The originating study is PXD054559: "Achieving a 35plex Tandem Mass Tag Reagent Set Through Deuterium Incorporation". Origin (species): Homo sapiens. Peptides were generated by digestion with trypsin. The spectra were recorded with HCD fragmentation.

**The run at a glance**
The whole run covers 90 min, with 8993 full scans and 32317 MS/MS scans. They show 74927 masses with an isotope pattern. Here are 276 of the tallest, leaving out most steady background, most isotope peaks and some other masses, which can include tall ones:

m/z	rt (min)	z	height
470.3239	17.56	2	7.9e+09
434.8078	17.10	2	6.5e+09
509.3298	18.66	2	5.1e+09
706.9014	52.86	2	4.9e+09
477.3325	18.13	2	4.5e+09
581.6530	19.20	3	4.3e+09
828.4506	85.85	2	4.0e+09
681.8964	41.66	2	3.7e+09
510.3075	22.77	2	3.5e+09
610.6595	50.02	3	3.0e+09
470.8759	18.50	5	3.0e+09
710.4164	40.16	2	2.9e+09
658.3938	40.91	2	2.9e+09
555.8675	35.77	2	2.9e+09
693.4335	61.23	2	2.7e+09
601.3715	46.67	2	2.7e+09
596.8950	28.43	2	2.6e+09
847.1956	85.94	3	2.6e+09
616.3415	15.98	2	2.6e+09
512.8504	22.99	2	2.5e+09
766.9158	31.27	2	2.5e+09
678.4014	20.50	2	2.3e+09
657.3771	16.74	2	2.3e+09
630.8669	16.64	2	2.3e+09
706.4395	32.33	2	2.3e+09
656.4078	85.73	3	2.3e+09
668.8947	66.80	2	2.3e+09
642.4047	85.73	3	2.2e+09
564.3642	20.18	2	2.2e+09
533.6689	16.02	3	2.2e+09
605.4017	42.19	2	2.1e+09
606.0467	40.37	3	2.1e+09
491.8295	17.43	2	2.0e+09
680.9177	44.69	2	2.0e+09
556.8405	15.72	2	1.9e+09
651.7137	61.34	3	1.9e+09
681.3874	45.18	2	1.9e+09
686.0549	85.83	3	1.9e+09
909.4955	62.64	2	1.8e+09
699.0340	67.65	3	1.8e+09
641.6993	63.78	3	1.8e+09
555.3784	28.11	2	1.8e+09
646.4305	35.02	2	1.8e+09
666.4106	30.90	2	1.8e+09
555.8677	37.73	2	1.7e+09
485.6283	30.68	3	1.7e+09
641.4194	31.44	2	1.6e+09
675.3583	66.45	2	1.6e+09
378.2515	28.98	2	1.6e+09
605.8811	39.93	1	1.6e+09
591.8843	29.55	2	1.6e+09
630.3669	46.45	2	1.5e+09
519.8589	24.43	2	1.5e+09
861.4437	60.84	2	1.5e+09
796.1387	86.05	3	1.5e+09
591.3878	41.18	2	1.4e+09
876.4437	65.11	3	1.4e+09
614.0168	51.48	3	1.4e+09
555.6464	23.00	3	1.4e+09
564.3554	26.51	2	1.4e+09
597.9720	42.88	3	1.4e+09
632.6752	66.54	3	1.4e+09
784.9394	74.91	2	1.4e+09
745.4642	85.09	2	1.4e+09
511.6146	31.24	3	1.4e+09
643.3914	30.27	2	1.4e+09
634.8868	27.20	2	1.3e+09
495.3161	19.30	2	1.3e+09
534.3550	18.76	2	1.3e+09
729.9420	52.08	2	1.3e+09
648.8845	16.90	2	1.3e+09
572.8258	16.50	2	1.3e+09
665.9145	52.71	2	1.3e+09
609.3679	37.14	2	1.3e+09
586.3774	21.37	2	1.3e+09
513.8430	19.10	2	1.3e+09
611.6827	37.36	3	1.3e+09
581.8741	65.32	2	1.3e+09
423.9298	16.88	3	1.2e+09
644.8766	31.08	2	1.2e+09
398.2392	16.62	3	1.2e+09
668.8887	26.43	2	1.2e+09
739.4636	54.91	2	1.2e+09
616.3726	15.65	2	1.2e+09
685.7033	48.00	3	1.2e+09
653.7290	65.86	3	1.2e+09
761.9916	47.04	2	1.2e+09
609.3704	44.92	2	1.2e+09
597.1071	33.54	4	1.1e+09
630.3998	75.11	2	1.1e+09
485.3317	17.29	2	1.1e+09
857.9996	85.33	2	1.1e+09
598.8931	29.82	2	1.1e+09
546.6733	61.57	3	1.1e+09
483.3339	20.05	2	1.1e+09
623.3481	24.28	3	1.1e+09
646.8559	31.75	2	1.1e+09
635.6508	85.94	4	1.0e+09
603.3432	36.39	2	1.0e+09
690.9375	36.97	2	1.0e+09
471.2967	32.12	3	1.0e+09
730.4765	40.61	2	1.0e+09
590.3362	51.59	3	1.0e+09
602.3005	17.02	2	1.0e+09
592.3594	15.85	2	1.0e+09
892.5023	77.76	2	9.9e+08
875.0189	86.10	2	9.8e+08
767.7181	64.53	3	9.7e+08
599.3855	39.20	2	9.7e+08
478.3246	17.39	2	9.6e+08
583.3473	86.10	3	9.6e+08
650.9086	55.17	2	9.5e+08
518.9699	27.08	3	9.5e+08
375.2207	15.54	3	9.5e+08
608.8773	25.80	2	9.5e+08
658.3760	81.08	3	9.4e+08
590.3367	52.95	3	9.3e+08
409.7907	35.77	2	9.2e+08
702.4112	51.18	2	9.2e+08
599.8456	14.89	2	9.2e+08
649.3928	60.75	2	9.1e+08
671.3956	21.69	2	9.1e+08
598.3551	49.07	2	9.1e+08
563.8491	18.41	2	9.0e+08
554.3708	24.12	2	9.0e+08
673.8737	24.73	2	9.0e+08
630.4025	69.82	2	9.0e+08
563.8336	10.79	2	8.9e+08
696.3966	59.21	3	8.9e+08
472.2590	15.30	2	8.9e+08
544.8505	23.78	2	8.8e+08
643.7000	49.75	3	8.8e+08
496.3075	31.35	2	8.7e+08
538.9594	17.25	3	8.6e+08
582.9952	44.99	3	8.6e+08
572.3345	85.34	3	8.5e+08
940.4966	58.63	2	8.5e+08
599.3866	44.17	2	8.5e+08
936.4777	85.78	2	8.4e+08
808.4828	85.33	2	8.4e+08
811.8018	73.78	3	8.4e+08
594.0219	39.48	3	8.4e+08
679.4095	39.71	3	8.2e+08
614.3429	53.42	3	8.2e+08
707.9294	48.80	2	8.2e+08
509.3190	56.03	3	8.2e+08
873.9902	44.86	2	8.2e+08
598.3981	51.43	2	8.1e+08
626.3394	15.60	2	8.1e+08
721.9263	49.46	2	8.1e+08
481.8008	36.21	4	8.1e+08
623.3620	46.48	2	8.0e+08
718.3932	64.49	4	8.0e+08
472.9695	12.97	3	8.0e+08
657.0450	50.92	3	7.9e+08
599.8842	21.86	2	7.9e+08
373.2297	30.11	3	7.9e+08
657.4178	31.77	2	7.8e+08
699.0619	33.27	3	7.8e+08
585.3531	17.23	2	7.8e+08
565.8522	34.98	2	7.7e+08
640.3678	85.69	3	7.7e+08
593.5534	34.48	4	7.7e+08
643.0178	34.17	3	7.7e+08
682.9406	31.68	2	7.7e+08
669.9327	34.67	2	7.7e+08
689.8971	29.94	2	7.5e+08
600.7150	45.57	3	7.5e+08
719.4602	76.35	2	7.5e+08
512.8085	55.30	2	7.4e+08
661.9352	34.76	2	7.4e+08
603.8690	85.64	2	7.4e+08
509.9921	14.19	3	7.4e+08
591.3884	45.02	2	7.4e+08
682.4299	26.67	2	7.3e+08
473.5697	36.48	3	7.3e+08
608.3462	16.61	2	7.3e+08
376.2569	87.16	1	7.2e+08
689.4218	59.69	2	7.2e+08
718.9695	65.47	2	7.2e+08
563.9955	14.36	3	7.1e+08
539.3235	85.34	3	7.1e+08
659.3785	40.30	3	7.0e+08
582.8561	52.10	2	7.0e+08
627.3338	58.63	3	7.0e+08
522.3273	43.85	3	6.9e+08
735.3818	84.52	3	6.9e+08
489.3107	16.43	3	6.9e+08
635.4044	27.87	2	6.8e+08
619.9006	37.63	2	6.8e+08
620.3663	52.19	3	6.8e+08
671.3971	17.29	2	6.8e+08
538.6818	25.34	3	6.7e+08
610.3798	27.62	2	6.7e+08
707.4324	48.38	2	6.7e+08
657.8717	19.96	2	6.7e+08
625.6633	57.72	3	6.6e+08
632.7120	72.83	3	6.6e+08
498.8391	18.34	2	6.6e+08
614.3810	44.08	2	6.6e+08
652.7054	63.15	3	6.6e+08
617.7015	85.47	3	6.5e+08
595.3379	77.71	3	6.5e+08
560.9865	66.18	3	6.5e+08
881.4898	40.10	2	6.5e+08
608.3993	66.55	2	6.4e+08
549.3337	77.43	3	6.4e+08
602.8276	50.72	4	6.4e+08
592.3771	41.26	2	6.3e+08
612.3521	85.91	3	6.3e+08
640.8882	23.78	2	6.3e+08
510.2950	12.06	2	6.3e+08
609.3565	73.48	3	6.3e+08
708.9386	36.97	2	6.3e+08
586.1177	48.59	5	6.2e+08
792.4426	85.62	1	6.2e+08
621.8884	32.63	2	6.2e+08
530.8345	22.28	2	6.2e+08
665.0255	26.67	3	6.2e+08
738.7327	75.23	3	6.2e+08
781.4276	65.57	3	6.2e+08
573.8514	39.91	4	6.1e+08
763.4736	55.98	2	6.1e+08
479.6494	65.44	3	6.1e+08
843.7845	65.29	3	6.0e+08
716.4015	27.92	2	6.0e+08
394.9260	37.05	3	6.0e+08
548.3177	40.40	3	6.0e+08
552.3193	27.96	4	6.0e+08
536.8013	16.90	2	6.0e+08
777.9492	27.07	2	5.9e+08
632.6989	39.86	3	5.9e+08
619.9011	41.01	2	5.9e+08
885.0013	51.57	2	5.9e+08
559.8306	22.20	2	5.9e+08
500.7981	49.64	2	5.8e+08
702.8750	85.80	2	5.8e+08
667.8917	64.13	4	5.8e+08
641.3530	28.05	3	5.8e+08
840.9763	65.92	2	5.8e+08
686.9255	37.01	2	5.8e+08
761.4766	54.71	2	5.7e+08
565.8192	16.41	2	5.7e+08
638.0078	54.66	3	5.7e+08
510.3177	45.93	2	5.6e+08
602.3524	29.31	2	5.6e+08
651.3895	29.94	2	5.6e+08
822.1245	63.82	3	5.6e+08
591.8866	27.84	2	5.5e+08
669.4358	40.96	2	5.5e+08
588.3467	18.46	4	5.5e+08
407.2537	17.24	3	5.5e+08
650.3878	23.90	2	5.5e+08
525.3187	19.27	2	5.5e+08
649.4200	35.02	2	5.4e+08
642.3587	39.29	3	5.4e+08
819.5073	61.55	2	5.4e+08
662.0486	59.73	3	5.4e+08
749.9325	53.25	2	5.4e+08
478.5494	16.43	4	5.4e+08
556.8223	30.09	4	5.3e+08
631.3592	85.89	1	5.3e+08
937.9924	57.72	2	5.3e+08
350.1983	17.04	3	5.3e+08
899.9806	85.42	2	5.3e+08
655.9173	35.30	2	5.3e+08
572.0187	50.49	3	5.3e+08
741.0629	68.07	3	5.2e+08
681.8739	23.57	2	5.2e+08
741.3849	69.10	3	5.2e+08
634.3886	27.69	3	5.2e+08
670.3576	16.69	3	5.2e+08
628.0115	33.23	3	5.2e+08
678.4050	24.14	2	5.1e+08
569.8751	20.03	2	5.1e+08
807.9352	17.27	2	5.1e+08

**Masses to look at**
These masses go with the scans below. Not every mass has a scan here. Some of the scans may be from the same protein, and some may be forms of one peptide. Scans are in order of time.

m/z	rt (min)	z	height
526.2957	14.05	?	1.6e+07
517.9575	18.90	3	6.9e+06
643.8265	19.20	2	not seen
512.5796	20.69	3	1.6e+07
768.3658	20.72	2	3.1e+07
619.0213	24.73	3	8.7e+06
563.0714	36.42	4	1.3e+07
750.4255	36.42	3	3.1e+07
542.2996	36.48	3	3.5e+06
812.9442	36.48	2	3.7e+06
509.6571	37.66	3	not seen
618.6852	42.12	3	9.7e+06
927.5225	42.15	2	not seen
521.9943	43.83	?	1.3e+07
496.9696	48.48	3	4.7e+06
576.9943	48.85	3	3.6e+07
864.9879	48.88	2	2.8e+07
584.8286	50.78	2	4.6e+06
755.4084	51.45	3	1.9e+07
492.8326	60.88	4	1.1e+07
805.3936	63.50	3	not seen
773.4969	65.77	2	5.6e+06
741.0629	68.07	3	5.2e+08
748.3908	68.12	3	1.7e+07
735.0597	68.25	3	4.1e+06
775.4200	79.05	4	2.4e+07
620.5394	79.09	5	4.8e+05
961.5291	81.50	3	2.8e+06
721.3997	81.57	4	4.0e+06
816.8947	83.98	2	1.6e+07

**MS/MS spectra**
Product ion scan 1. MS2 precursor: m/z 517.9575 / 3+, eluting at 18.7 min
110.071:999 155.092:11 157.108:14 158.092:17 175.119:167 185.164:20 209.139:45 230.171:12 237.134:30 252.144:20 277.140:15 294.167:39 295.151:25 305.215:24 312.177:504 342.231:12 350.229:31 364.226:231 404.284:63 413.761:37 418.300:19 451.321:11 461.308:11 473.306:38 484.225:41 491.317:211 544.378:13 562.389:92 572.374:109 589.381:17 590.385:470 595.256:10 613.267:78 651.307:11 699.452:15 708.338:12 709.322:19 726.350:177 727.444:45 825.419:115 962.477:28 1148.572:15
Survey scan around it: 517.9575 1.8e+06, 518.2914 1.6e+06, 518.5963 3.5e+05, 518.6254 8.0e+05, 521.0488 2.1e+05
Peaks accounted for: 175.119 is y1 +R, 312.177 is y2 +H, 484.225 is y4 +GD, 613.267 is y5 +E, 726.350 is y6 +I, 825.419 is y7 +V, 962.477 is y8 +H, 1148.572 is y10 +SV, 404.284 is b1 +(tmtpro)-V, 491.317 is b2 +S, 590.385 is b3 +V, 727.444 is b4 +H, 364.226 is b4^2, 413.761 is b5^2 +V, 157.108 is y1-H2O, 158.092 is y1-NH3, 294.167 is y2-H2O, 295.151 is y2-NH3, 595.256 is y5-H2O, 708.338 is y6-H2O, 709.322 is y6-NH3, 473.306 is b2-H2O, 572.374 is b3-H2O, 562.389 is a3, 209.139 is VH-CO internal, 237.134 is VH internal, 110.071 is immonium H, 305.215 is intact tag
Best candidate: (tmtpro)-VSVHVIEGDHR
Confidence in the match: 99%
Not ruled out: none
From: Fatty acid synthase (FASN, P49327)

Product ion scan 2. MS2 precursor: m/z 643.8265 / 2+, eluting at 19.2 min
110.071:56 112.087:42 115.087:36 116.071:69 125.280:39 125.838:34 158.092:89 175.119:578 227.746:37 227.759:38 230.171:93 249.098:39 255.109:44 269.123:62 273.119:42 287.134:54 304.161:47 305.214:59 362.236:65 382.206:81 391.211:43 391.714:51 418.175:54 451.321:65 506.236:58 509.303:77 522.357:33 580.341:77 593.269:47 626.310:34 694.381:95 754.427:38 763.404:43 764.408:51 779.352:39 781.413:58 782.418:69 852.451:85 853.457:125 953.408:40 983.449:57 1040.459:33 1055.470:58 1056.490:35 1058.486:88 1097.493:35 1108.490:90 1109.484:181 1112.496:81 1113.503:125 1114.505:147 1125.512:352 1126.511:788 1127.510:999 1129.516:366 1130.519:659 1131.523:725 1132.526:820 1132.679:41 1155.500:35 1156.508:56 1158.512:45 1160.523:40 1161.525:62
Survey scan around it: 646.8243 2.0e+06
Peaks accounted for: 175.119 is y1 +R, 304.161 is y2 +E, 506.236 is y4 +AM, 593.269 is y5 +S, 362.236 is b1 +(tmtpro)-G, 509.303 is b2 +F, 580.341 is b3 +A, 694.381 is b4 +N, 781.413 is b5 +S, 852.451 is b6 +A, 158.092 is y1-NH3, 287.134 is y2-NH3, 418.175 is y3-NH3, 763.404 is b5-H2O, 112.087 is immonium R-NH3, 305.214 is intact tag
Best candidate: (tmtpro)-GFANSAMER
Confidence in the match: 99%
Not ruled out: none
From: Fatty acid synthase (FASN, P49327)

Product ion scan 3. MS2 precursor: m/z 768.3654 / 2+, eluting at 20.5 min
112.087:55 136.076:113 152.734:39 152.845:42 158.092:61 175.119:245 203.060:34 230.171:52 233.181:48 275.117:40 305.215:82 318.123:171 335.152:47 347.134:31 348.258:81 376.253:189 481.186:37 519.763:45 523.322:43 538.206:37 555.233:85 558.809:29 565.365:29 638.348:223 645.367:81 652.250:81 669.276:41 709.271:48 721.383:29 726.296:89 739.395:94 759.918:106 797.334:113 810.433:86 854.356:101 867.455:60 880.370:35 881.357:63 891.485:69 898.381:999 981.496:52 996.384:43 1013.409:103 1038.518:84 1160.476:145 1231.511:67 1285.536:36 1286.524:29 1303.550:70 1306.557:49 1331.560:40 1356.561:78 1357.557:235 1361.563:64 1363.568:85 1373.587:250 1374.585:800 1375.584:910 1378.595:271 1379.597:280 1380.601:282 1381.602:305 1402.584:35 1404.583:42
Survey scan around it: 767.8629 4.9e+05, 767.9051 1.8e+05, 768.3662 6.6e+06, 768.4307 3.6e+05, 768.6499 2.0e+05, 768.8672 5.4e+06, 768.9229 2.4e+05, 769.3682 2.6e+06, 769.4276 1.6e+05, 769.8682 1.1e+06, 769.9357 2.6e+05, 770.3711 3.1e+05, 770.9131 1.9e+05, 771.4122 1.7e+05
Peaks accounted for: 175.119 is y1 +R, 335.152 is y2 +C(cam), 555.233 is y4 +GY, 669.276 is y5 +N, 726.296 is y6 +G, 797.334 is y7 +A, 898.381 is y8 +T, 1013.409 is y9 +D, 1160.476 is y10 +F, 376.253 is b1 +(tmtpro)-A, 523.322 is b2 +F, 638.348 is b3 +D, 739.395 is b4 +T, 810.433 is b5 +A, 867.455 is b6 +G, 981.496 is b7 +N, 1038.518 is b8 +G, 158.092 is y1-NH3, 318.123 is y2-NH3, 481.186 is y3-NH3, 538.206 is y4-NH3, 652.250 is y5-NH3, 709.271 is y6-NH3, 880.370 is y8-H2O, 881.357 is y8-NH3, 996.384 is y9-NH3, 721.383 is b4-H2O, 348.258 is a1, 112.087 is immonium R-NH3, 136.076 is immonium Y, 305.215 is intact tag
Best candidate: (tmtpro)-AFDTAGNGYC(cam)R
Confidence in the match: 99%
Not ruled out: none
From: Fatty acid synthase (FASN, P49327)

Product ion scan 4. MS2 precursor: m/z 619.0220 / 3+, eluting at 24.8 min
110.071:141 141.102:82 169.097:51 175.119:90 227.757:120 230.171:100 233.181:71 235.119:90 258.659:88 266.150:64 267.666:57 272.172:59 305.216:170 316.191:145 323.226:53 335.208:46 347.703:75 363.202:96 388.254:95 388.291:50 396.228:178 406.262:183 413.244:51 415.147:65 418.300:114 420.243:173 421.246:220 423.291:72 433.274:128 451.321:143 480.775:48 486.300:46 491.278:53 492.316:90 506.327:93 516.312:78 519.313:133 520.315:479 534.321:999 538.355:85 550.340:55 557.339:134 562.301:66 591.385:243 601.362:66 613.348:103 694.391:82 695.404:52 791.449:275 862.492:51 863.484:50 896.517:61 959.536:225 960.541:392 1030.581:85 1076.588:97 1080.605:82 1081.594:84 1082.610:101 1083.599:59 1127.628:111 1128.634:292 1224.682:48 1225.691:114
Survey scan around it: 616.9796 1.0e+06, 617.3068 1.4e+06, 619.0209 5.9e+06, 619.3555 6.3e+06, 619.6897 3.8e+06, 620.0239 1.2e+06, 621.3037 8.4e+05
Peaks accounted for: 175.119 is y1 +R, 272.172 is y2 +P, 486.300 is y4 +TL, 557.339 is y5 +A, 694.391 is y6 +H, 347.703 is y6^2, 791.449 is y7 +P, 396.228 is y7^2, 862.492 is y8 +A, 959.536 is y9 +P, 1030.581 is y10 +A, 1127.628 is y11 +P, 1224.682 is y12 +P, 406.262 is b1 +(tmtpro)-T, 534.321 is b2 +Q, 896.517 is b6, 516.312 is b2-H2O, 506.327 is a2, 613.348 is prec-NH3^3, 266.150 is PPA internal, 363.202 is PPPA internal, 110.071 is immonium H, 305.216 is intact tag
Best candidate: (tmtpro)-TQPPPAPAPHATLPR
Confidence in the match: 99%
Not ruled out: none
From: Fatty acid synthase (FASN, P49327)

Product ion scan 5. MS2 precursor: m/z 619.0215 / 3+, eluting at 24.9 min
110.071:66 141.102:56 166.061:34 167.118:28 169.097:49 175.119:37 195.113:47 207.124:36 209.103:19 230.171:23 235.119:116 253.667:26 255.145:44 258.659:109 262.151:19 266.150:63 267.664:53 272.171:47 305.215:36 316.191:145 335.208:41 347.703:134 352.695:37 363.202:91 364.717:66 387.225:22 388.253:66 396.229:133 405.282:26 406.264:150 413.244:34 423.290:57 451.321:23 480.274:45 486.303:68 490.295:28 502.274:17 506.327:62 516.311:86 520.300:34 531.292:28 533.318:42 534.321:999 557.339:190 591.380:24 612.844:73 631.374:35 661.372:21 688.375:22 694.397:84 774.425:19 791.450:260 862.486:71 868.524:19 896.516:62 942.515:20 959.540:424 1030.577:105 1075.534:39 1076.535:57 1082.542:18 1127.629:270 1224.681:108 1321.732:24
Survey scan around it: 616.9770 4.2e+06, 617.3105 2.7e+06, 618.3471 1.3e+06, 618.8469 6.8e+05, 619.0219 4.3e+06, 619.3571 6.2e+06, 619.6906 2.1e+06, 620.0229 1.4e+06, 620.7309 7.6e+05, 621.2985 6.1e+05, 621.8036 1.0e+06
The same precursor as scan 4 and at about the same time. Recurring here: scan 4's y6^2, y7, y7^2, y8, y9, y10, y11 and y12.
Peaks accounted for: 175.119 is y1 +R, 272.171 is y2 +P, 486.303 is y4 +TL, 557.339 is y5 +A, 694.397 is y6 +H, 347.703 is y6^2, 791.450 is y7 +P, 396.229 is y7^2, 862.486 is y8 +A, 959.540 is y9 +P, 480.274 is y9^2, 1030.577 is y10 +A, 1127.629 is y11 +P, 1224.681 is y12 +P, 612.844 is y12^2, 1321.732 is y13 +P, 661.372 is y13^2, 406.264 is b1 +(tmtpro)-T, 534.321 is b2 +Q, 631.374 is b3 +P, 896.516 is b6 +PPA, 255.145 is y2-NH3, 774.425 is y7-NH3, 387.225 is y7-H2O^2, 942.515 is y9-NH3, 516.311 is b2-H2O, 506.327 is a2, 868.524 is a6, 141.102 is PA-CO internal, 167.118 is PP-CO internal, 169.097 is PA internal, 195.113 is PP internal, 207.124 is PH-CO internal, 209.103 is HA internal, 235.119 is PH internal, 266.150 is PPA internal, 363.202 is PPPA internal, 531.292 is PPPAPA internal, 110.071 is immonium H, 305.215 is intact tag
Best candidate: (tmtpro)-TQPPPAPAPHATLPR
Confidence in the match: 99%
Not ruled out: none
From: Fatty acid synthase (FASN, P49327)

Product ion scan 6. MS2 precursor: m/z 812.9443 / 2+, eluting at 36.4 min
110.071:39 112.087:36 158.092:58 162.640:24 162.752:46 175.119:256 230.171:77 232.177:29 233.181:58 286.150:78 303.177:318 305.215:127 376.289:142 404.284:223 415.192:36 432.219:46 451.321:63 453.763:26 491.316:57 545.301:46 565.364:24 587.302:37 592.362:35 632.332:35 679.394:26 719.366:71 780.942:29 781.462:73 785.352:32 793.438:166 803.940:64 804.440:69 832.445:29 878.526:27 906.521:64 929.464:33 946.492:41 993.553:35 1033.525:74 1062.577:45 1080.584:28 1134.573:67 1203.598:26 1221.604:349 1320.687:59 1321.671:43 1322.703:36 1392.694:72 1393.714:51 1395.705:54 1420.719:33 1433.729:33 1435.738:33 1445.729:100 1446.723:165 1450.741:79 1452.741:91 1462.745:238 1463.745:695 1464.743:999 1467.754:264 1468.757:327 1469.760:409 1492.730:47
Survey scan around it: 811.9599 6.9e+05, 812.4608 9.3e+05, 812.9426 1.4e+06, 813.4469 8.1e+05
Peaks accounted for: 175.119 is y1 +R, 303.177 is y3 +GA, 432.219 is y4 +E, 545.301 is y5 +L, 632.332 is y6 +S, 719.366 is y7 +S, 832.445 is y8 +I, 946.492 is y9 +N, 1033.525 is y10 +S, 1134.573 is y11 +T, 1221.604 is y12 +S, 404.284 is b1 +(tmtpro)-V, 491.316 is b2 +S, 592.362 is b3 +T, 679.394 is b4 +S, 793.438 is b5 +N, 906.521 is b6 +I, 993.553 is b7 +S, 1080.584 is b8 +S, 1322.703 is b10 +LE, 158.092 is y1-NH3, 286.150 is y3-NH3, 415.192 is y4-NH3, 929.464 is y9-NH3, 1203.598 is y12-H2O, 1062.577 is b8-H2O, 1433.729 is b12-NH3, 376.289 is a1, 878.526 is a6, 803.940 is prec-H2O^2, 804.440 is prec-NH3^2, 112.087 is immonium R-NH3, 305.215 is intact tag
Best candidate: (tmtpro)-VSTSNISSLEGAR
Confidence in the match: 99%
Not ruled out: none
From: Fatty acid synthase (FASN, P49327)

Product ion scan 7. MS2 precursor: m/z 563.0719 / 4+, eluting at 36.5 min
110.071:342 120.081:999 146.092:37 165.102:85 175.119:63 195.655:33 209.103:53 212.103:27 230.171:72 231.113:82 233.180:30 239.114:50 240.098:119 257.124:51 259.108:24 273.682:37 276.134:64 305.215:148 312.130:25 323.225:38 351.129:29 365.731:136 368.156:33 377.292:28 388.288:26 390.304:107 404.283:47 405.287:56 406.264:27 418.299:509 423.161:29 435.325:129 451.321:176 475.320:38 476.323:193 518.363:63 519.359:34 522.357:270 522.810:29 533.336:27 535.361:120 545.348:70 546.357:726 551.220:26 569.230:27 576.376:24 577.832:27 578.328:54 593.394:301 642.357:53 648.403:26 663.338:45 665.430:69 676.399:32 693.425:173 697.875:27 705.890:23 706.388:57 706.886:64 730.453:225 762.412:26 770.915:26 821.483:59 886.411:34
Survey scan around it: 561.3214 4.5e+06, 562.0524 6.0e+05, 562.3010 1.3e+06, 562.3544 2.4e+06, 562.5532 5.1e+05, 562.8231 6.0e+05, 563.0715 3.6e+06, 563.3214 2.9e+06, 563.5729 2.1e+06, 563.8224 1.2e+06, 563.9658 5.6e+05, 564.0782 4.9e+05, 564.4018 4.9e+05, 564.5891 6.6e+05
Peaks accounted for: 451.321 is y1 +K(tmtpro), 522.357 is y2 +A, 593.394 is y3 +A, 730.453 is y4 +H, 365.731 is y4^2, 522.810 is y7^2 +NSI, 418.299 is b1 +(tmtpro)-L, 546.357 is b2 +Q, 693.425 is b3 +F, 821.483 is b4 +Q, 577.832 is y8-H2O^2, 578.328 is y8-NH3^2, 642.357 is y9-NH3^2, 705.890 is y10-H2O^2, 706.388 is y10-NH3^2, 676.399 is b3-NH3, 390.304 is a1, 518.363 is a2, 665.430 is a3, 209.103 is HA internal, 257.124 is QQ internal, 276.134 is QF internal, 110.071 is immonium H, 120.081 is immonium F, 305.215 is intact tag, 706.886 is y10-NH3^2 isotope
Best candidate: (tmtpro)-LQFQQQQNSIHAAK(tmtpro)
Confidence in the match: 99%
Not ruled out: none
From: Zinc finger CCCH domain-containing protein 14 (ZC3H14, Q6PJT7)

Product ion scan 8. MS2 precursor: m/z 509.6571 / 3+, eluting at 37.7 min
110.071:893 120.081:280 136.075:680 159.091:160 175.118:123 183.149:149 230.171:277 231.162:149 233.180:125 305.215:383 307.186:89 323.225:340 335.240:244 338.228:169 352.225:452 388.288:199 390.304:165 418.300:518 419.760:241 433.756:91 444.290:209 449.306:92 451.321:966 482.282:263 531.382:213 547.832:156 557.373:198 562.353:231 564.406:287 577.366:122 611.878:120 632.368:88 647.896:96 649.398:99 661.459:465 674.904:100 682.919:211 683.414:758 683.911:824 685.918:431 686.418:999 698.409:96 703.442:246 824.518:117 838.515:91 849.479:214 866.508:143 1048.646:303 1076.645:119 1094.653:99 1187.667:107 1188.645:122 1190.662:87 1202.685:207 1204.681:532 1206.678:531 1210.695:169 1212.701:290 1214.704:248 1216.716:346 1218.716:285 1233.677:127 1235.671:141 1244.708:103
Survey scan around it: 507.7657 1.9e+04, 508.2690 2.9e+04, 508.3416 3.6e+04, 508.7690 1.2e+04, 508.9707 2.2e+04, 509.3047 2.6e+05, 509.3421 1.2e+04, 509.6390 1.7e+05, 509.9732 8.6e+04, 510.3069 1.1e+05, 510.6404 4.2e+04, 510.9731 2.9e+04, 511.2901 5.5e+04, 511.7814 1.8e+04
Peaks accounted for: 451.321 is y1 +K(tmtpro), 564.406 is y2 +L, 661.459 is y3 +P, 824.518 is y4 +Y, 231.162 is b1^2 +(tmtpro)-R, 703.442 is b3 +IE, 352.225 is b3^2, 866.508 is b4 +Y, 433.756 is b4^2, 482.282 is b5^2 +P, 1076.645 is b6 +L, 1048.646 is y6-H2O, 557.373 is b2-NH3, 686.418 is b3-NH3, 849.479 is b4-NH3, 838.515 is a4, 136.075 is immonium Y, 305.215 is intact tag
Best candidate: (tmtpro)-RIEYPLK(tmtpro)
Confidence in the match: 99%
Not ruled out: none
From: Hypoxia-inducible factor 1-alpha inhibitor (HIF1AN, Q9NWT6)

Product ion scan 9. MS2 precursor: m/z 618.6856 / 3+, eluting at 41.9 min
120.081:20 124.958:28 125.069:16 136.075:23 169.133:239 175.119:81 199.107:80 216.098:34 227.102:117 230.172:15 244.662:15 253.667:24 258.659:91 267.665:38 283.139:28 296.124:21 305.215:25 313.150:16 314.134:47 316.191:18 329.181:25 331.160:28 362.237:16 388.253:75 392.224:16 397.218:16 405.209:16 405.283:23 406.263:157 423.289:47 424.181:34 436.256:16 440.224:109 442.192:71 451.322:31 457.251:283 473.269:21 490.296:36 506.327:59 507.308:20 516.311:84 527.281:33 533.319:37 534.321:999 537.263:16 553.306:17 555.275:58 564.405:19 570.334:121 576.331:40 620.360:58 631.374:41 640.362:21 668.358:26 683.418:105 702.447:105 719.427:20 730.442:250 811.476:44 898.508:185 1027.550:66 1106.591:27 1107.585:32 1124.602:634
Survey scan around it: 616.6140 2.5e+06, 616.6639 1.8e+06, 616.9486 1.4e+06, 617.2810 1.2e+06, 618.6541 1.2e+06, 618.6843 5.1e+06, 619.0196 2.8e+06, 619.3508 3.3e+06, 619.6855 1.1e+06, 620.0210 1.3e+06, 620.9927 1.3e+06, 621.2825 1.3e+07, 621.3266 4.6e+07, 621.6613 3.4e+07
Peaks accounted for: 175.119 is y1 +R, 457.251 is y4 +PGQ, 570.334 is y5 +L, 683.418 is y6 +L, 811.476 is y7 +Q, 898.508 is y8 +S, 1027.550 is y9 +E, 1124.602 is y10 +P, 406.263 is b1 +(tmtpro)-T, 534.321 is b2 +Q, 631.374 is b3 +P, 730.442 is b4 +V, 440.224 is y4-NH3, 553.306 is y5-NH3, 1106.591 is y10-H2O, 1107.585 is y10-NH3, 516.311 is b2-H2O, 506.327 is a2, 702.447 is a4, 199.107 is PE-CO internal, 216.098 is SQ internal, 227.102 is PE internal, 283.139 is PGQ internal, 296.124 is PES-H2O internal, 314.134 is PES internal, 329.181 is SQL internal, 442.192 is PESQ internal, 555.275 is PESQL internal, 668.358 is PESQLL internal, 305.215 is intact tag
Best candidate: (tmtpro)-TQPVPESQLLPGQR
Confidence in the match: 99%
Not ruled out: none
From: a variant or close relative of Tyrosine-protein kinase Lyn (LYN, P07948)

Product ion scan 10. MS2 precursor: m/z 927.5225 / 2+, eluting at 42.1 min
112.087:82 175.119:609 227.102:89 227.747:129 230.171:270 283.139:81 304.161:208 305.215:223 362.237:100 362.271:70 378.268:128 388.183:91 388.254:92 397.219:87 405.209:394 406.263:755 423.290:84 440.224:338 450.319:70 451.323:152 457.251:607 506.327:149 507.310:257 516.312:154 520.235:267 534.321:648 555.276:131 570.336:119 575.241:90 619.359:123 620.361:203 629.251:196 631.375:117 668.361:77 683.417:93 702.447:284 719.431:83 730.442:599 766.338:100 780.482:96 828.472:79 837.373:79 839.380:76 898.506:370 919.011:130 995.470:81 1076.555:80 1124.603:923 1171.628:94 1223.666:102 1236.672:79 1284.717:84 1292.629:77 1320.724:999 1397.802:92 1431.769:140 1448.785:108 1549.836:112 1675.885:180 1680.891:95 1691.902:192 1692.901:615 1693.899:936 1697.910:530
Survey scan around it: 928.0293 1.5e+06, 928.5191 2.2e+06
The same neutral mass as scan 9, in a different charge state and at about the same time. Shared peaks include that scan's b3, b4, y1, y4, y5, y6, y8 and y10.
Peaks accounted for: 175.119 is y1 +R, 457.251 is y4 +PGQ, 570.336 is y5 +L, 683.417 is y6 +L, 898.506 is y8 +SQ, 1124.603 is y10 +PE, 1223.666 is y11 +V, 1320.724 is y12 +P, 1448.785 is y13 +Q, 406.263 is b1 +(tmtpro)-T, 534.321 is b2 +Q, 631.375 is b3 +P, 730.442 is b4 +V, 1171.628 is b8, 1284.717 is b9 +L, 1397.802 is b10 +L, 440.224 is y4-NH3, 1431.769 is y13-NH3, 516.312 is b2-H2O, 378.268 is a1, 506.327 is a2, 702.447 is a4, 919.011 is prec-NH3^2, 227.102 is PE internal, 283.139 is PGQ internal, 555.276 is PESQL internal, 668.361 is PESQLL internal, 112.087 is immonium R-NH3, 305.215 is intact tag
Best candidate: (tmtpro)-TQPVPESQLLPGQR
Confidence in the match: 99%
Not ruled out: none
From: a variant or close relative of Tyrosine-protein kinase Lyn (LYN, P07948)

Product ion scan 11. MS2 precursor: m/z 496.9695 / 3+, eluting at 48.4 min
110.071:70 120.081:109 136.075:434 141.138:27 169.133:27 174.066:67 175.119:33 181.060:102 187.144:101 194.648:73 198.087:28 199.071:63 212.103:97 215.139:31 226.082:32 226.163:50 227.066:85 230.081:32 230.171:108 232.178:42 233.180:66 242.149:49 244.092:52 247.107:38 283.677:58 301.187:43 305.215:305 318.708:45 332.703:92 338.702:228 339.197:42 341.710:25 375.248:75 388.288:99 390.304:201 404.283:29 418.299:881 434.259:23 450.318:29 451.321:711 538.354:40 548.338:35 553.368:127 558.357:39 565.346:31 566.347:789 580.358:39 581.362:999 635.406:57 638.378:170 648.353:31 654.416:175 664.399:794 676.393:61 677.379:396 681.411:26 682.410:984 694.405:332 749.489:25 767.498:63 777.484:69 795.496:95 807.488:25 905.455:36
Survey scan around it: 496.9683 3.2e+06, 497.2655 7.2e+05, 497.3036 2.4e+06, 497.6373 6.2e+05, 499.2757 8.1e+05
Peaks accounted for: 451.321 is y1 +K(tmtpro), 226.163 is y1^2, 566.347 is y2 +D, 283.677 is y2^2, 694.405 is y3 +Q, 807.488 is y4 +L, 418.299 is b1 +(tmtpro)-L, 581.362 is b2 +Y, 682.410 is b3 +T, 795.496 is b4 +L, 548.338 is y2-H2O, 676.393 is y3-H2O, 677.379 is y3-NH3, 338.702 is y3-H2O^2, 339.197 is y3-NH3^2, 664.399 is b3-H2O, 777.484 is b4-H2O, 390.304 is a1, 553.368 is a2, 654.416 is a3, 767.498 is a4, 187.144 is TL-CO internal, 215.139 is TL internal, 242.149 is LQ internal, 244.092 is QD internal, 136.075 is immonium Y, 305.215 is intact tag
Best candidate: (tmtpro)-LYTLQDK(tmtpro)
Confidence in the match: 95%
Not ruled out: none
From: Fatty acid synthase (FASN, P49327)

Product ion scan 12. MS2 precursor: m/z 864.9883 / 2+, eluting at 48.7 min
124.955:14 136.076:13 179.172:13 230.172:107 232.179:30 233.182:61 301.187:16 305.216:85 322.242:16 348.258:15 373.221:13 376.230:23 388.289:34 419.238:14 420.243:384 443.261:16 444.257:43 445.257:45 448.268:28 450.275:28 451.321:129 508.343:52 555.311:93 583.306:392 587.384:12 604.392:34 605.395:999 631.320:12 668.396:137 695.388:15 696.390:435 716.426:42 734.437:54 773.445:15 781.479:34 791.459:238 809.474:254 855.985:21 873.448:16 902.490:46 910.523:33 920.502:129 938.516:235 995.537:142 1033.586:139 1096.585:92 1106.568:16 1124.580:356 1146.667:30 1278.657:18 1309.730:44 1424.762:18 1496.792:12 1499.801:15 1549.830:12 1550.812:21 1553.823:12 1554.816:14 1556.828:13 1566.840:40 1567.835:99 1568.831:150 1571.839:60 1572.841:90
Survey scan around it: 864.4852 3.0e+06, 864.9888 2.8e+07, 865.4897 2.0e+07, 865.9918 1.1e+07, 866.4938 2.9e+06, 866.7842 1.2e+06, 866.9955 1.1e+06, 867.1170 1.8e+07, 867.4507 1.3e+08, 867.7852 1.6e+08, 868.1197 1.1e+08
Peaks accounted for: 451.321 is y1 +K(tmtpro), 508.343 is y2 +G, 605.395 is y3 +P, 734.437 is y4 +E, 791.459 is y5 +G, 920.502 is y6 +E, 1033.586 is y7 +L, 1146.667 is y8 +I, 1309.730 is y9 +Y, 420.243 is b1 +(tmtpro)-D, 583.306 is b2 +Y, 696.390 is b3 +I, 809.474 is b4 +L, 938.516 is b5 +E, 995.537 is b6 +G, 1124.580 is b7 +E, 1278.657 is b9 +PG, 587.384 is y3-H2O, 716.426 is y4-H2O, 773.445 is y5-H2O, 902.490 is y6-H2O, 1106.568 is b7-H2O, 555.311 is a2, 668.396 is a3, 781.479 is a4, 910.523 is a5, 1096.585 is a7, 855.985 is prec-H2O^2, 136.076 is immonium Y, 305.216 is intact tag
Best candidate: (tmtpro)-DYILEGEPGK(tmtpro)
Confidence in the match: 99%
Not ruled out: none
From: Signal recognition particle subunit SRP68 (SRP68, Q9UHB9)

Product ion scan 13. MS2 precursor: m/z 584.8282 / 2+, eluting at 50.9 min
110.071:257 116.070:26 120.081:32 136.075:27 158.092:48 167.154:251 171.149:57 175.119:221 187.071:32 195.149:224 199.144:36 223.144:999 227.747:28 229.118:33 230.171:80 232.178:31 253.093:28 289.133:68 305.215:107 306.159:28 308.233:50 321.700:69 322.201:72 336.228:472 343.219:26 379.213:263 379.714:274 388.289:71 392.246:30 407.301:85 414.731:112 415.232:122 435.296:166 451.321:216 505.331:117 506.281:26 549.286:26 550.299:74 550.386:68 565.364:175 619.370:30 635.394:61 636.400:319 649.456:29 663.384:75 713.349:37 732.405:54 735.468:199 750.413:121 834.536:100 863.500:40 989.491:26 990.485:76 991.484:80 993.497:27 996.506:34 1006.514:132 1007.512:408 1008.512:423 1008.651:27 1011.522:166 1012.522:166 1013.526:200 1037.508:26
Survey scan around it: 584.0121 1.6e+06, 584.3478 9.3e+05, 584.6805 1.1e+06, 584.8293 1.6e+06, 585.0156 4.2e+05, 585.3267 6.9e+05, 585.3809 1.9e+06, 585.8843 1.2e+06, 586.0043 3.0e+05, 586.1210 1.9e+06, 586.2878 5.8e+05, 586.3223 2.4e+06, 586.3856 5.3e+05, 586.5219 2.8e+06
Peaks accounted for: 175.119 is y1 +R, 306.159 is y2 +M, 506.281 is y4 +SL, 619.370 is y5 +L, 550.299 is b3 +(tmtpro)-GMG, 663.384 is b4 +L, 750.413 is b5 +S, 863.500 is b6 +L, 158.092 is y1-NH3, 289.133 is y2-NH3, 732.405 is b5-H2O, 305.215 is intact tag
Best candidate: (tmtpro)-GMGLSLMR
Confidence in the match: 90%
Not ruled out: none
From: Fatty acid synthase (FASN, P49327)

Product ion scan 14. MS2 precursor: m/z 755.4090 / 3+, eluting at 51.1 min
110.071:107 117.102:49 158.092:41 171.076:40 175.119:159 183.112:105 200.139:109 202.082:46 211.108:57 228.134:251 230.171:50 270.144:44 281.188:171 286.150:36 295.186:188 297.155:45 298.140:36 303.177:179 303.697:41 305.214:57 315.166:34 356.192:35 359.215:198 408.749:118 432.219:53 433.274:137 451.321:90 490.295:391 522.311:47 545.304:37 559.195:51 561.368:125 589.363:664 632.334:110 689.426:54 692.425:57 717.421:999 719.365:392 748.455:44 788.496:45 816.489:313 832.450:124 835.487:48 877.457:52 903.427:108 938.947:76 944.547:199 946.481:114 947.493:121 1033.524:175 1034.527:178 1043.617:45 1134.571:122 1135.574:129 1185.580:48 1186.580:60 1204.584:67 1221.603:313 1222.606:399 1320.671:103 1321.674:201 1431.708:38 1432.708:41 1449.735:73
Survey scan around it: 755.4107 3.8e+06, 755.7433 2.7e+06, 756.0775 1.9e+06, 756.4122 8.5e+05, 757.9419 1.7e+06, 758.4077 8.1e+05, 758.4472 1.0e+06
Against scan 6, this peptide measures about 639.33 Da heavier. Recurring here: scan 6's y4, y5, y6, y7, y8, y10, y11 and y12. Moved by the same mass: that scan's b1 to 1043.617 (b7 here).
Peaks accounted for: 175.119 is y1 +R, 303.177 is y3 +GA, 432.219 is y4 +E, 545.304 is y5 +L, 632.334 is y6 +S, 719.365 is y7 +S, 832.450 is y8 +I, 1033.524 is y10 +SN, 1134.571 is y11 +T, 1221.603 is y12 +S, 1320.671 is y13 +V, 433.274 is b1 +(tmtpro)-Q, 490.295 is b2 +G, 589.363 is b3 +V, 717.421 is b4 +Q, 816.489 is b5 +V, 944.547 is b6 +Q, 1043.617 is b7 +V, 158.092 is y1-NH3, 286.150 is y3-NH3, 1204.584 is y12-NH3, 1431.708 is y14-NH3, 561.368 is a3, 689.426 is a4, 788.496 is a5, 200.139 is VQ-CO internal, 202.082 is SN internal, 228.134 is VQ internal, 297.155 is QVS-H2O internal, 315.166 is QVS internal, 356.192 is QVQ internal, 305.214 is intact tag, 1034.527 is y10 isotope, 1135.574 is y11 isotope, 1222.606 is y12 isotope, 1432.708 is y14-NH3 isotope
Best candidate: (tmtpro)-QGVQVQVSTSNISSLEGAR
Confidence in the match: 99%
Not ruled out: none
From: Fatty acid synthase (FASN, P49327)

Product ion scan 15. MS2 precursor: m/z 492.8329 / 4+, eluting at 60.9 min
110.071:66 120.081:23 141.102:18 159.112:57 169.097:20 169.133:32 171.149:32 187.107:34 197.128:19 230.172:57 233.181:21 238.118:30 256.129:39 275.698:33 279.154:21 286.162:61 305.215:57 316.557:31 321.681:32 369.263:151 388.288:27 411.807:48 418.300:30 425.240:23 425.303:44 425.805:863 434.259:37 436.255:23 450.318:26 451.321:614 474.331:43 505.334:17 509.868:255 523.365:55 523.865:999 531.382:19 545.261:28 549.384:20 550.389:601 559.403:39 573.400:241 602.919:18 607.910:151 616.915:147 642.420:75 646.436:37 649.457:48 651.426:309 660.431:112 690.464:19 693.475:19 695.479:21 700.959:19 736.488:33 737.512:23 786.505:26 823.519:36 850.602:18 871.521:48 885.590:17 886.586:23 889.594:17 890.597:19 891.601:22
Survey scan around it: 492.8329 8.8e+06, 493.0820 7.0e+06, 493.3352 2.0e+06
Peaks accounted for: 451.321 is y1 +K(tmtpro), 550.389 is y2 +V, 275.698 is y2^2, 649.457 is y3 +V, 736.488 is y4 +S, 823.519 is y5 +S, 737.512 is b1 +(tmtpro)-K(tmtpro), 369.263 is b1^2, 850.602 is b2 +L, 425.805 is b2^2, 474.331 is b3^2 +P, 523.865 is b4^2 +V, 573.400 is b5^2 +V, 616.915 is b6^2 +S, 660.431 is b7^2 +S, 607.910 is b6-H2O^2, 651.426 is b7-H2O^2, 700.959 is b8-H2O^2, 159.112 is VS-CO internal, 169.097 is VS-H2O internal, 169.133 is PV-CO internal, 187.107 is VS internal, 197.128 is PV internal, 305.215 is intact tag
Best candidate: (tmtpro)-K(tmtpro)LPVVSSVVK(tmtpro)
Confidence in the match: 99%
Not ruled out: none
From: Zinc finger CCCH domain-containing protein 14 (ZC3H14, Q6PJT7)

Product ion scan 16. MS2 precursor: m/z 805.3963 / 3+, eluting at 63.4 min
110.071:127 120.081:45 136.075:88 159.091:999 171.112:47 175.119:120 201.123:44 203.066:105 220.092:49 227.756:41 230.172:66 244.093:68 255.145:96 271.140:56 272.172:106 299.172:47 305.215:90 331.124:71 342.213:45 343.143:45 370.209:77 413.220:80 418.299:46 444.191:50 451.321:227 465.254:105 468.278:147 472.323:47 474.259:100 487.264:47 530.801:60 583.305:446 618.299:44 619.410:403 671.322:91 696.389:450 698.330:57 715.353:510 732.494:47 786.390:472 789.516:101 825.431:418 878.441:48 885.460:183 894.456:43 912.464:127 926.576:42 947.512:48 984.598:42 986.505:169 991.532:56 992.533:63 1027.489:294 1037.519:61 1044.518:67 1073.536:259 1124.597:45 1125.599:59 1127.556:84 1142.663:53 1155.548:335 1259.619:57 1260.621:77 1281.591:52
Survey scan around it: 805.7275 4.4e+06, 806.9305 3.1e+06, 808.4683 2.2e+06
Peaks accounted for: 175.119 is y1 +R, 272.172 is y2 +P, 487.264 is y4 +NT, 618.299 is y5 +M, 715.353 is y6 +P, 786.390 is y7 +A, 885.460 is y8 +V, 986.505 is y9 +T, 1073.536 is y10 +S, 1259.619 is y11 +W, 468.278 is b1 +(tmtpro)-Y, 583.305 is b2 +D, 696.389 is b3 +I, 825.431 is b4 +E, 912.464 is b5 +S, 1027.489 is b6 +D, 1155.548 is b7 +Q, 255.145 is y2-NH3, 698.330 is y6-NH3, 894.456 is b5-H2O, 1127.556 is a7, 171.112 is VA internal, 201.123 is TV internal, 203.066 is SD internal, 244.093 is DQ internal, 331.124 is SDQ internal, 343.143 is PMN internal, 444.191 is PMNT internal, 136.075 is immonium Y, 159.091 is immonium W, 305.215 is intact tag, 1260.621 is y11 isotope
Best candidate: (tmtpro)-YDIESDQWSTVAPMNTPR
Confidence in the match: 99%
Not ruled out: none
From: Kelch-like protein 8 (KLHL8, Q9P2G9)

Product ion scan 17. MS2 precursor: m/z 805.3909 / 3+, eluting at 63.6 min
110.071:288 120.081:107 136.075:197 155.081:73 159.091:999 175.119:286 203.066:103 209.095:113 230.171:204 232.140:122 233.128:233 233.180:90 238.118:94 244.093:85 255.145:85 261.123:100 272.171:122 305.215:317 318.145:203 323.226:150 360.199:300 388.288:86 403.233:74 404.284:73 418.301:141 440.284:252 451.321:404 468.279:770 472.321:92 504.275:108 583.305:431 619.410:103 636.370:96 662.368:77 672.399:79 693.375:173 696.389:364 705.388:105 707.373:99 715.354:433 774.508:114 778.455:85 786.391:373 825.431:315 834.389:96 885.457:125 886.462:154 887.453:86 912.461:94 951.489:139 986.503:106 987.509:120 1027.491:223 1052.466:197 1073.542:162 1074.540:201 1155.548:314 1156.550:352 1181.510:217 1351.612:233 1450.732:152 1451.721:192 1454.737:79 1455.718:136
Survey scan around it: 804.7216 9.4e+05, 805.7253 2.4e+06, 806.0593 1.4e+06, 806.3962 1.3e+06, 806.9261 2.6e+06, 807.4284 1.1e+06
The same precursor as scan 16 and at about the same time. The peaks in common include scan 16's b7, y1, y2, y6, y7, y8, y9 and y10.
Peaks accounted for: 175.119 is y1 +R, 272.171 is y2 +P, 715.354 is y6, 786.391 is y7 +A, 885.457 is y8 +V, 986.503 is y9 +T, 1073.542 is y10 +S, 468.279 is b1 +(tmtpro)-Y, 583.305 is b2 +D, 696.389 is b3 +I, 825.431 is b4 +E, 912.461 is b5 +S, 1027.491 is b6 +D, 1155.548 is b7 +Q, 255.145 is y2-NH3, 440.284 is a1, 203.066 is SD internal, 244.093 is DQ internal, 136.075 is immonium Y, 159.091 is immonium W, 305.215 is intact tag, 987.509 is y9 isotope, 1074.540 is y10 isotope, 1156.550 is b7 isotope
Best candidate: (tmtpro)-YDIESDQWSTVAPMNTPR
Confidence in the match: 99%
Not ruled out: none
From: Kelch-like protein 8 (KLHL8, Q9P2G9)

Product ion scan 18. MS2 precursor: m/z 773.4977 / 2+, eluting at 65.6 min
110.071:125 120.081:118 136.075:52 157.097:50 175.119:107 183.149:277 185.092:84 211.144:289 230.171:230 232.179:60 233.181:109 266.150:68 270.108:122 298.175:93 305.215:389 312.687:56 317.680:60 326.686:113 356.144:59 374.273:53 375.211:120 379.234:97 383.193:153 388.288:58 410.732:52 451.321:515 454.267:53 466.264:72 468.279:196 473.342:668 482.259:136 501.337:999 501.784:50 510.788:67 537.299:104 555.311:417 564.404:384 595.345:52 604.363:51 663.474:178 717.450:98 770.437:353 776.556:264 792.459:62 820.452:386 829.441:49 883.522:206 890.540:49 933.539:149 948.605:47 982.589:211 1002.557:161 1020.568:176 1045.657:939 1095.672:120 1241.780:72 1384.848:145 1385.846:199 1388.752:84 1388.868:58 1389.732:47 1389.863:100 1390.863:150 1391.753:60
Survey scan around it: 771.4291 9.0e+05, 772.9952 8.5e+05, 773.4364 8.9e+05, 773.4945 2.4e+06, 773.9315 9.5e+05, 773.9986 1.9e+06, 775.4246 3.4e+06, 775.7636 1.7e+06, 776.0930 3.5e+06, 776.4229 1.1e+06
Peaks accounted for: 451.321 is y1 +K(tmtpro), 564.404 is y2 +L, 663.474 is y3 +V, 776.556 is y4 +L, 948.605 is y6 +GD, 1045.657 is y7 +P, 501.337 is b2 +(tmtpro)-PV, 770.437 is b5 +PGD, 883.522 is b6 +L, 982.589 is b7 +V, 1095.672 is b8 +L, 374.273 is a1, 473.342 is a2, 270.108 is PGD internal, 383.193 is PGDL internal, 482.259 is PGDLV internal, 595.345 is PGDLVL internal, 305.215 is intact tag
Best candidate: (tmtpro)-PVPGDLVLK(tmtpro)
Confidence in the match: 99%
Not ruled out: none
From: Pseudouridylate synthase 7 homolog (PUS7, Q96PZ0)

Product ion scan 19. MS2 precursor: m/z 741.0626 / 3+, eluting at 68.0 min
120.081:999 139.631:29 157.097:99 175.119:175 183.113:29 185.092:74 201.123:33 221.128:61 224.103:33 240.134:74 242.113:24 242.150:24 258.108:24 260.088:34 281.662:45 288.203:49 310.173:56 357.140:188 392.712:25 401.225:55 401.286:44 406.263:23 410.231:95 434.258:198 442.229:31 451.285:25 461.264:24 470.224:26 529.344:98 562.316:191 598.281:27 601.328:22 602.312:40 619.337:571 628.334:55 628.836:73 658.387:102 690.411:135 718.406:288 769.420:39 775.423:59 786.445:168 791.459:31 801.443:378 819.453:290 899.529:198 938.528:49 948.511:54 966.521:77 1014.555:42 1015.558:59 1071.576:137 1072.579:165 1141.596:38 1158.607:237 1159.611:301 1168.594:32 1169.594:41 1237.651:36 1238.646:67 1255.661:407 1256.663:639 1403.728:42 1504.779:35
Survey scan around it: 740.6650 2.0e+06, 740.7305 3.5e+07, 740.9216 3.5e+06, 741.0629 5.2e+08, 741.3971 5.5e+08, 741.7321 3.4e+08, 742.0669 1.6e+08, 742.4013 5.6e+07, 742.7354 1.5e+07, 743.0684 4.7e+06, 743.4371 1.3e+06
Peaks accounted for: 175.119 is y1 +R, 288.203 is y2 +I, 401.286 is y3 +L, 529.344 is y4 +Q, 658.387 is y5 +E, 786.445 is y6 +Q, 899.529 is y7 +I, 1014.555 is y8 +D, 1071.576 is y9 +G, 1158.607 is y10 +S, 1255.661 is y11 +P, 628.334 is y11^2, 434.258 is b1 +(tmtpro)-E, 562.316 is b2 +Q, 619.337 is b3 +G, 718.406 is b4 +V, 819.453 is b5 +T, 966.521 is b6 +F, 769.420 is y6-NH3, 1237.651 is y11-H2O, 1238.646 is y11-NH3, 601.328 is b3-H2O, 602.312 is b3-NH3, 801.443 is b5-H2O, 948.511 is b6-H2O, 406.263 is a1, 690.411 is a4, 791.459 is a5, 938.528 is a6, 157.097 is GV internal, 183.113 is VT-H2O internal, 185.092 is PS internal, 201.123 is VT internal, 224.103 is PSG-H2O internal, 242.113 is PSG internal, 242.150 is IQ internal, 258.108 is QE internal, 260.088 is SGD internal, 357.140 is PSGD internal, 470.224 is PSGDI internal, 598.281 is PSGDIQ internal, 120.081 is immonium F, 628.836 is y11^2 isotope, 1072.579 is y9 isotope, 1159.611 is y10 isotope
Best candidate: (tmtpro)-EQGVTFPSGDIQEQLIR
Confidence in the match: 99%
Not ruled out: none
From: Fatty acid synthase (FASN, P49327)

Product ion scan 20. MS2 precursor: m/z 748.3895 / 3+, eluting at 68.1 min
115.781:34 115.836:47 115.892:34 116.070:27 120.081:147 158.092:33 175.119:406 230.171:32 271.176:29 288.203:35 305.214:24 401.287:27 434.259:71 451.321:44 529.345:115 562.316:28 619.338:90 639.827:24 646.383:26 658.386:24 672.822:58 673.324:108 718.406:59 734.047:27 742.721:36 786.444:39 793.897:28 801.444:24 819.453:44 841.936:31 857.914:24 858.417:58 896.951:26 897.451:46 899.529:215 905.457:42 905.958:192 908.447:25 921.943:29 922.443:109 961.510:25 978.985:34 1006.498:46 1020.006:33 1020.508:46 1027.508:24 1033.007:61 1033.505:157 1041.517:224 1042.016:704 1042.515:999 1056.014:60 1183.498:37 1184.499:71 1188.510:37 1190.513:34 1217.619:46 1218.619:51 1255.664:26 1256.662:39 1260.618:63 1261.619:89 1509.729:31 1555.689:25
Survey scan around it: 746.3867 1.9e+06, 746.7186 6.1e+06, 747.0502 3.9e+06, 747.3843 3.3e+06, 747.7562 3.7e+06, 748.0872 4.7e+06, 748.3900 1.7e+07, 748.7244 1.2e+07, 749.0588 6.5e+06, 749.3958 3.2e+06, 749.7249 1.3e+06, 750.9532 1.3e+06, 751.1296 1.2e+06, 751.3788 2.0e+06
Relative to scan 19, the neutral mass is about 21.98 Da heavier. The peaks in common include that scan's b5, y1, y2, y3, y4, y5, y6 and y7.
Peaks accounted for: 175.119 is y1 +R, 288.203 is y2 +I, 401.287 is y3 +L, 529.345 is y4 +Q, 658.386 is y5 +E, 786.444 is y6 +Q, 899.529 is y7 +I, 905.457 is y16^2, 434.259 is b1 +(tmtpro)-E, 562.316 is b2 +Q, 619.338 is b3 +G, 718.406 is b4 +V, 819.453 is b5 +T, 158.092 is y1-NH3, 271.176 is y2-NH3, 1260.618 is y11-NH3, 896.951 is y16-NH3^2, 801.444 is b5-H2O, 742.721 is prec-NH3^3, 120.081 is immonium F, 305.214 is intact tag, 897.451 is y16-NH3^2 isotope, 1261.619 is y11-NH3 isotope
Best candidate: (tmtpro)-EQGVTFPSGDIQEQLIR + a sodium ion in place of a proton (+21.982 Da) (site open)
Confidence in the match: 90%
Not ruled out: none
From: Fatty acid synthase (FASN, P49327)

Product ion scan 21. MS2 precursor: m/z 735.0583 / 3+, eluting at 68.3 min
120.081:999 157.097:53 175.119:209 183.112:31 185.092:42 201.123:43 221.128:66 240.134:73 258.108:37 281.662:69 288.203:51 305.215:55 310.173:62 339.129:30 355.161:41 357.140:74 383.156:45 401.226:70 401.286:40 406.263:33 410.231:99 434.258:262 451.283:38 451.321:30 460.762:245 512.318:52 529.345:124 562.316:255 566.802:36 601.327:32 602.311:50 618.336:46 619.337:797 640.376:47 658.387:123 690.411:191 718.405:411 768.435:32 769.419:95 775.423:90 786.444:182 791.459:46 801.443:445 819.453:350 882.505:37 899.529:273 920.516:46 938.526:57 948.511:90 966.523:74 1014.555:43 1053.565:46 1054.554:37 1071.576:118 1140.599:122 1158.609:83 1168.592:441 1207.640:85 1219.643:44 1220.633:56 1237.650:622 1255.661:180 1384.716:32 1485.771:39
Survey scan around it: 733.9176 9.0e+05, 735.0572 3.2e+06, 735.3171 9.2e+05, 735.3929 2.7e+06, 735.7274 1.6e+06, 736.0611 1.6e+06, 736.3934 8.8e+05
Peaks accounted for: none made
Best candidate: no reliable match

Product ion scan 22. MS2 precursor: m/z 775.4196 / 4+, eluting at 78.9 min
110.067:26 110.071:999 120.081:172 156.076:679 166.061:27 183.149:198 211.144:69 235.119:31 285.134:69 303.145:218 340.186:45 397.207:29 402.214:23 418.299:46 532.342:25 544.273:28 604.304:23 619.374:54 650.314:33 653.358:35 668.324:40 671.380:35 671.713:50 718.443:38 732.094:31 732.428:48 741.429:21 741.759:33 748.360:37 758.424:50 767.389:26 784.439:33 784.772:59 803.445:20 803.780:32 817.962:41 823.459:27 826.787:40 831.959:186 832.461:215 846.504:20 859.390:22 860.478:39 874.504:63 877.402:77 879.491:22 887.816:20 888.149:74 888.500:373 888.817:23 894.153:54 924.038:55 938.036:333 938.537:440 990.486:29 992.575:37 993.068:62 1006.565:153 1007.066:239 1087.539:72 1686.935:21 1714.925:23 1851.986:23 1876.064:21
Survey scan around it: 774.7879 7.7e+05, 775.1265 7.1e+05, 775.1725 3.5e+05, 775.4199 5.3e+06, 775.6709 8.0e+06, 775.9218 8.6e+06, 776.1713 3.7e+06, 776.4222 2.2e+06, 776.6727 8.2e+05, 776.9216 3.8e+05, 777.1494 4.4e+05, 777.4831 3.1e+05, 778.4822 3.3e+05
Peaks accounted for: 156.076 is y1 +H, 303.145 is y2 +F, 402.214 is y3 +V, 604.304 is y5 +TT, 748.360 is y7 +GS, 877.402 is y8 +E, 990.486 is y9 +I, 1087.539 is y10 +P, 544.273 is y10^2, 418.299 is b1 +(tmtpro)-L, 532.342 is b2 +N, 619.374 is b3 +S, 718.443 is b4 +V, 846.504 is b5 +Q, 653.358 is b9^2, 758.424 is b11^2 +PL, 831.959 is b12^2 +F, 888.500 is b13^2 +L, 938.036 is b14^2 +V, 1006.565 is b15^2 +H, 671.380 is b15^3, 741.429 is b17^3 +PI, 784.439 is b18^3 +E, 803.445 is b19^3 +G, 832.461 is b20^3 +S, 285.134 is y2-H2O, 859.390 is y8-H2O, 879.491 is b13-H2O^2, 183.149 is PL-CO internal, 211.144 is PL internal, 235.119 is HP internal, 340.186 is PIE internal, 397.207 is PIEG internal, 110.071 is immonium H, 120.081 is immonium F, 671.713 is b15^3 isotope, 741.759 is b17^3 isotope, 784.772 is b18^3 isotope, 803.780 is b19^3 isotope, 938.537 is b14^2 isotope, 1007.066 is b15^2 isotope
Best candidate: (tmtpro)-LNSVQSSERPLFLVHPIEGSTTVFH
Confidence in the match: 99%
Not ruled out: none
From: Fatty acid synthase (FASN, P49327)

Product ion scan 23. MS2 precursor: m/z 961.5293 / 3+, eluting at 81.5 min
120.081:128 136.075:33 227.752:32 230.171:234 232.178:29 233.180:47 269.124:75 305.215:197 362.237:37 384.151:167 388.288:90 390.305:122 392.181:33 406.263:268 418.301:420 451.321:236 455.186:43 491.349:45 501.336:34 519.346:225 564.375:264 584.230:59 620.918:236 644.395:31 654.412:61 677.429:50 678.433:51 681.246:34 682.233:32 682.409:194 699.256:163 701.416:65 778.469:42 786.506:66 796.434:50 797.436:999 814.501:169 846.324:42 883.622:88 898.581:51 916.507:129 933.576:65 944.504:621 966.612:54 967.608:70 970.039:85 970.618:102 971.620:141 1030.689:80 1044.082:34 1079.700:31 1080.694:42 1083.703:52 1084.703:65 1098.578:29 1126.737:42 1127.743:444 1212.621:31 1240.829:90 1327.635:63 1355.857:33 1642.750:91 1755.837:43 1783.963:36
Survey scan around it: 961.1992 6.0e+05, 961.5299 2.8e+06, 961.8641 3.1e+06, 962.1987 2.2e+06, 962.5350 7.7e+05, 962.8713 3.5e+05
Peaks accounted for: 451.321 is y1 +K(tmtpro), 883.622 is y2 +K(tmtpro), 1030.689 is y3 +F, 1127.743 is y4 +P, 564.375 is y4^2, 1240.829 is y5 +L, 620.918 is y5^2, 1355.857 is y6 +D, 678.433 is y6^2, 778.469 is y8^2 +AE, 970.039 is y12^2, 406.263 is b1 +(tmtpro)-T, 519.346 is b2 +L, 682.409 is b3 +Y, 797.436 is b4 +D, 944.504 is b5 +F, 1098.578 is b7 +PG, 1212.621 is b8 +N, 1642.750 is b12, 1755.837 is b13 +L, 501.336 is b2-H2O, 491.349 is a2, 654.412 is a3, 916.507 is a5, 269.124 is PGN internal, 384.151 is PGND internal, 392.181 is LYD internal, 455.186 is PGNDA internal, 584.230 is PGNDAE internal, 677.429 is PFK(tmtpro) internal, 120.081 is immonium F, 136.075 is immonium Y, 305.215 is intact tag
Best candidate: (tmtpro)-TLYDFPGNDAEDLPFK(tmtpro)K(tmtpro)
Confidence in the match: 99%
Not ruled out: none
From: Crk-like protein (CRKL, P46109)

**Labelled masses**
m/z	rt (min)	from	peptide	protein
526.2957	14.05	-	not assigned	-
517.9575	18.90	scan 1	(tmtpro)-VSVHVIEGDHR	FASN
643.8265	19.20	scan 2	(tmtpro)-GFANSAMER	FASN
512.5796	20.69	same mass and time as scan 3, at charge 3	(tmtpro)-AFDTAGNGYC(cam)R	FASN
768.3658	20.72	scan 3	(tmtpro)-AFDTAGNGYC(cam)R	FASN
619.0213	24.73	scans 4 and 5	(tmtpro)-TQPPPAPAPHATLPR	FASN
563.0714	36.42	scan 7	(tmtpro)-LQFQQQQNSIHAAK(tmtpro)	ZC3H14
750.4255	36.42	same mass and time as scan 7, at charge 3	(tmtpro)-LQFQQQQNSIHAAK(tmtpro)	ZC3H14
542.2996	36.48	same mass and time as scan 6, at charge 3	(tmtpro)-VSTSNISSLEGAR	FASN
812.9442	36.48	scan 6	(tmtpro)-VSTSNISSLEGAR	FASN
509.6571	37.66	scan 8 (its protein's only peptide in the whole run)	(tmtpro)-RIEYPLK(tmtpro)	HIF1AN (rests on one peptide)
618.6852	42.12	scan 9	(tmtpro)-TQPVPESQLLPGQR	a variant or close relative of LYN
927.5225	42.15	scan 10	(tmtpro)-TQPVPESQLLPGQR	a variant or close relative of LYN
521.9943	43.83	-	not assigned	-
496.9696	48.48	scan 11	(tmtpro)-LYTLQDK(tmtpro)	FASN
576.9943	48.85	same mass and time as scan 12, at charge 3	(tmtpro)-DYILEGEPGK(tmtpro)	SRP68
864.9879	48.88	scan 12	(tmtpro)-DYILEGEPGK(tmtpro)	SRP68
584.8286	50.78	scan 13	(tmtpro)-GMGLSLMR	FASN
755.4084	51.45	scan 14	(tmtpro)-QGVQVQVSTSNISSLEGAR	FASN
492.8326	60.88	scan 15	(tmtpro)-K(tmtpro)LPVVSSVVK(tmtpro)	ZC3H14
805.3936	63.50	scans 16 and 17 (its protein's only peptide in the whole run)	(tmtpro)-YDIESDQWSTVAPMNTPR	KLHL8 (rests on one peptide)
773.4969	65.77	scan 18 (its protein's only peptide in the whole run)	(tmtpro)-PVPGDLVLK(tmtpro)	PUS7 (rests on one peptide)
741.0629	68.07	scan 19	(tmtpro)-EQGVTFPSGDIQEQLIR	FASN
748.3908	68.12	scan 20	(tmtpro)-EQGVTFPSGDIQEQLIR with a sodium ion in place of a proton (+21.982 Da); the site is not settled	FASN
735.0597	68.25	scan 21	not assigned	-
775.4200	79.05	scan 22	(tmtpro)-LNSVQSSERPLFLVHPIEGSTTVFH	FASN
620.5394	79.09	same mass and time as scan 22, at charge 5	(tmtpro)-LNSVQSSERPLFLVHPIEGSTTVFH	FASN
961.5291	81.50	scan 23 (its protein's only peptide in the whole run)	(tmtpro)-TLYDFPGNDAEDLPFK(tmtpro)K(tmtpro)	CRKL (rests on one peptide)
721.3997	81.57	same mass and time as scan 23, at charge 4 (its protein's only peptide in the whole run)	(tmtpro)-TLYDFPGNDAEDLPFK(tmtpro)K(tmtpro)	CRKL (rests on one peptide)
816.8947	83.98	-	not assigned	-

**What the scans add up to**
- Scans 1, 2, 3, 4, 5, 6, 11, 13, 14, 19, 20 and 22: 10 peptides of Fatty acid synthase (FASN, P49327). These scans cover residues 214-224, 258-274, 408-422, 505-512, 1066-1072, 1935-1953, 2035-2043, 2234-2258 and 2472-2482 of its 2511 residues.
- Scans 7 and 15: 2 peptides of Zinc finger CCCH domain-containing protein 14 (ZC3H14, Q6PJT7). These scans cover residues 232-245 and 295-304 of its 736 residues.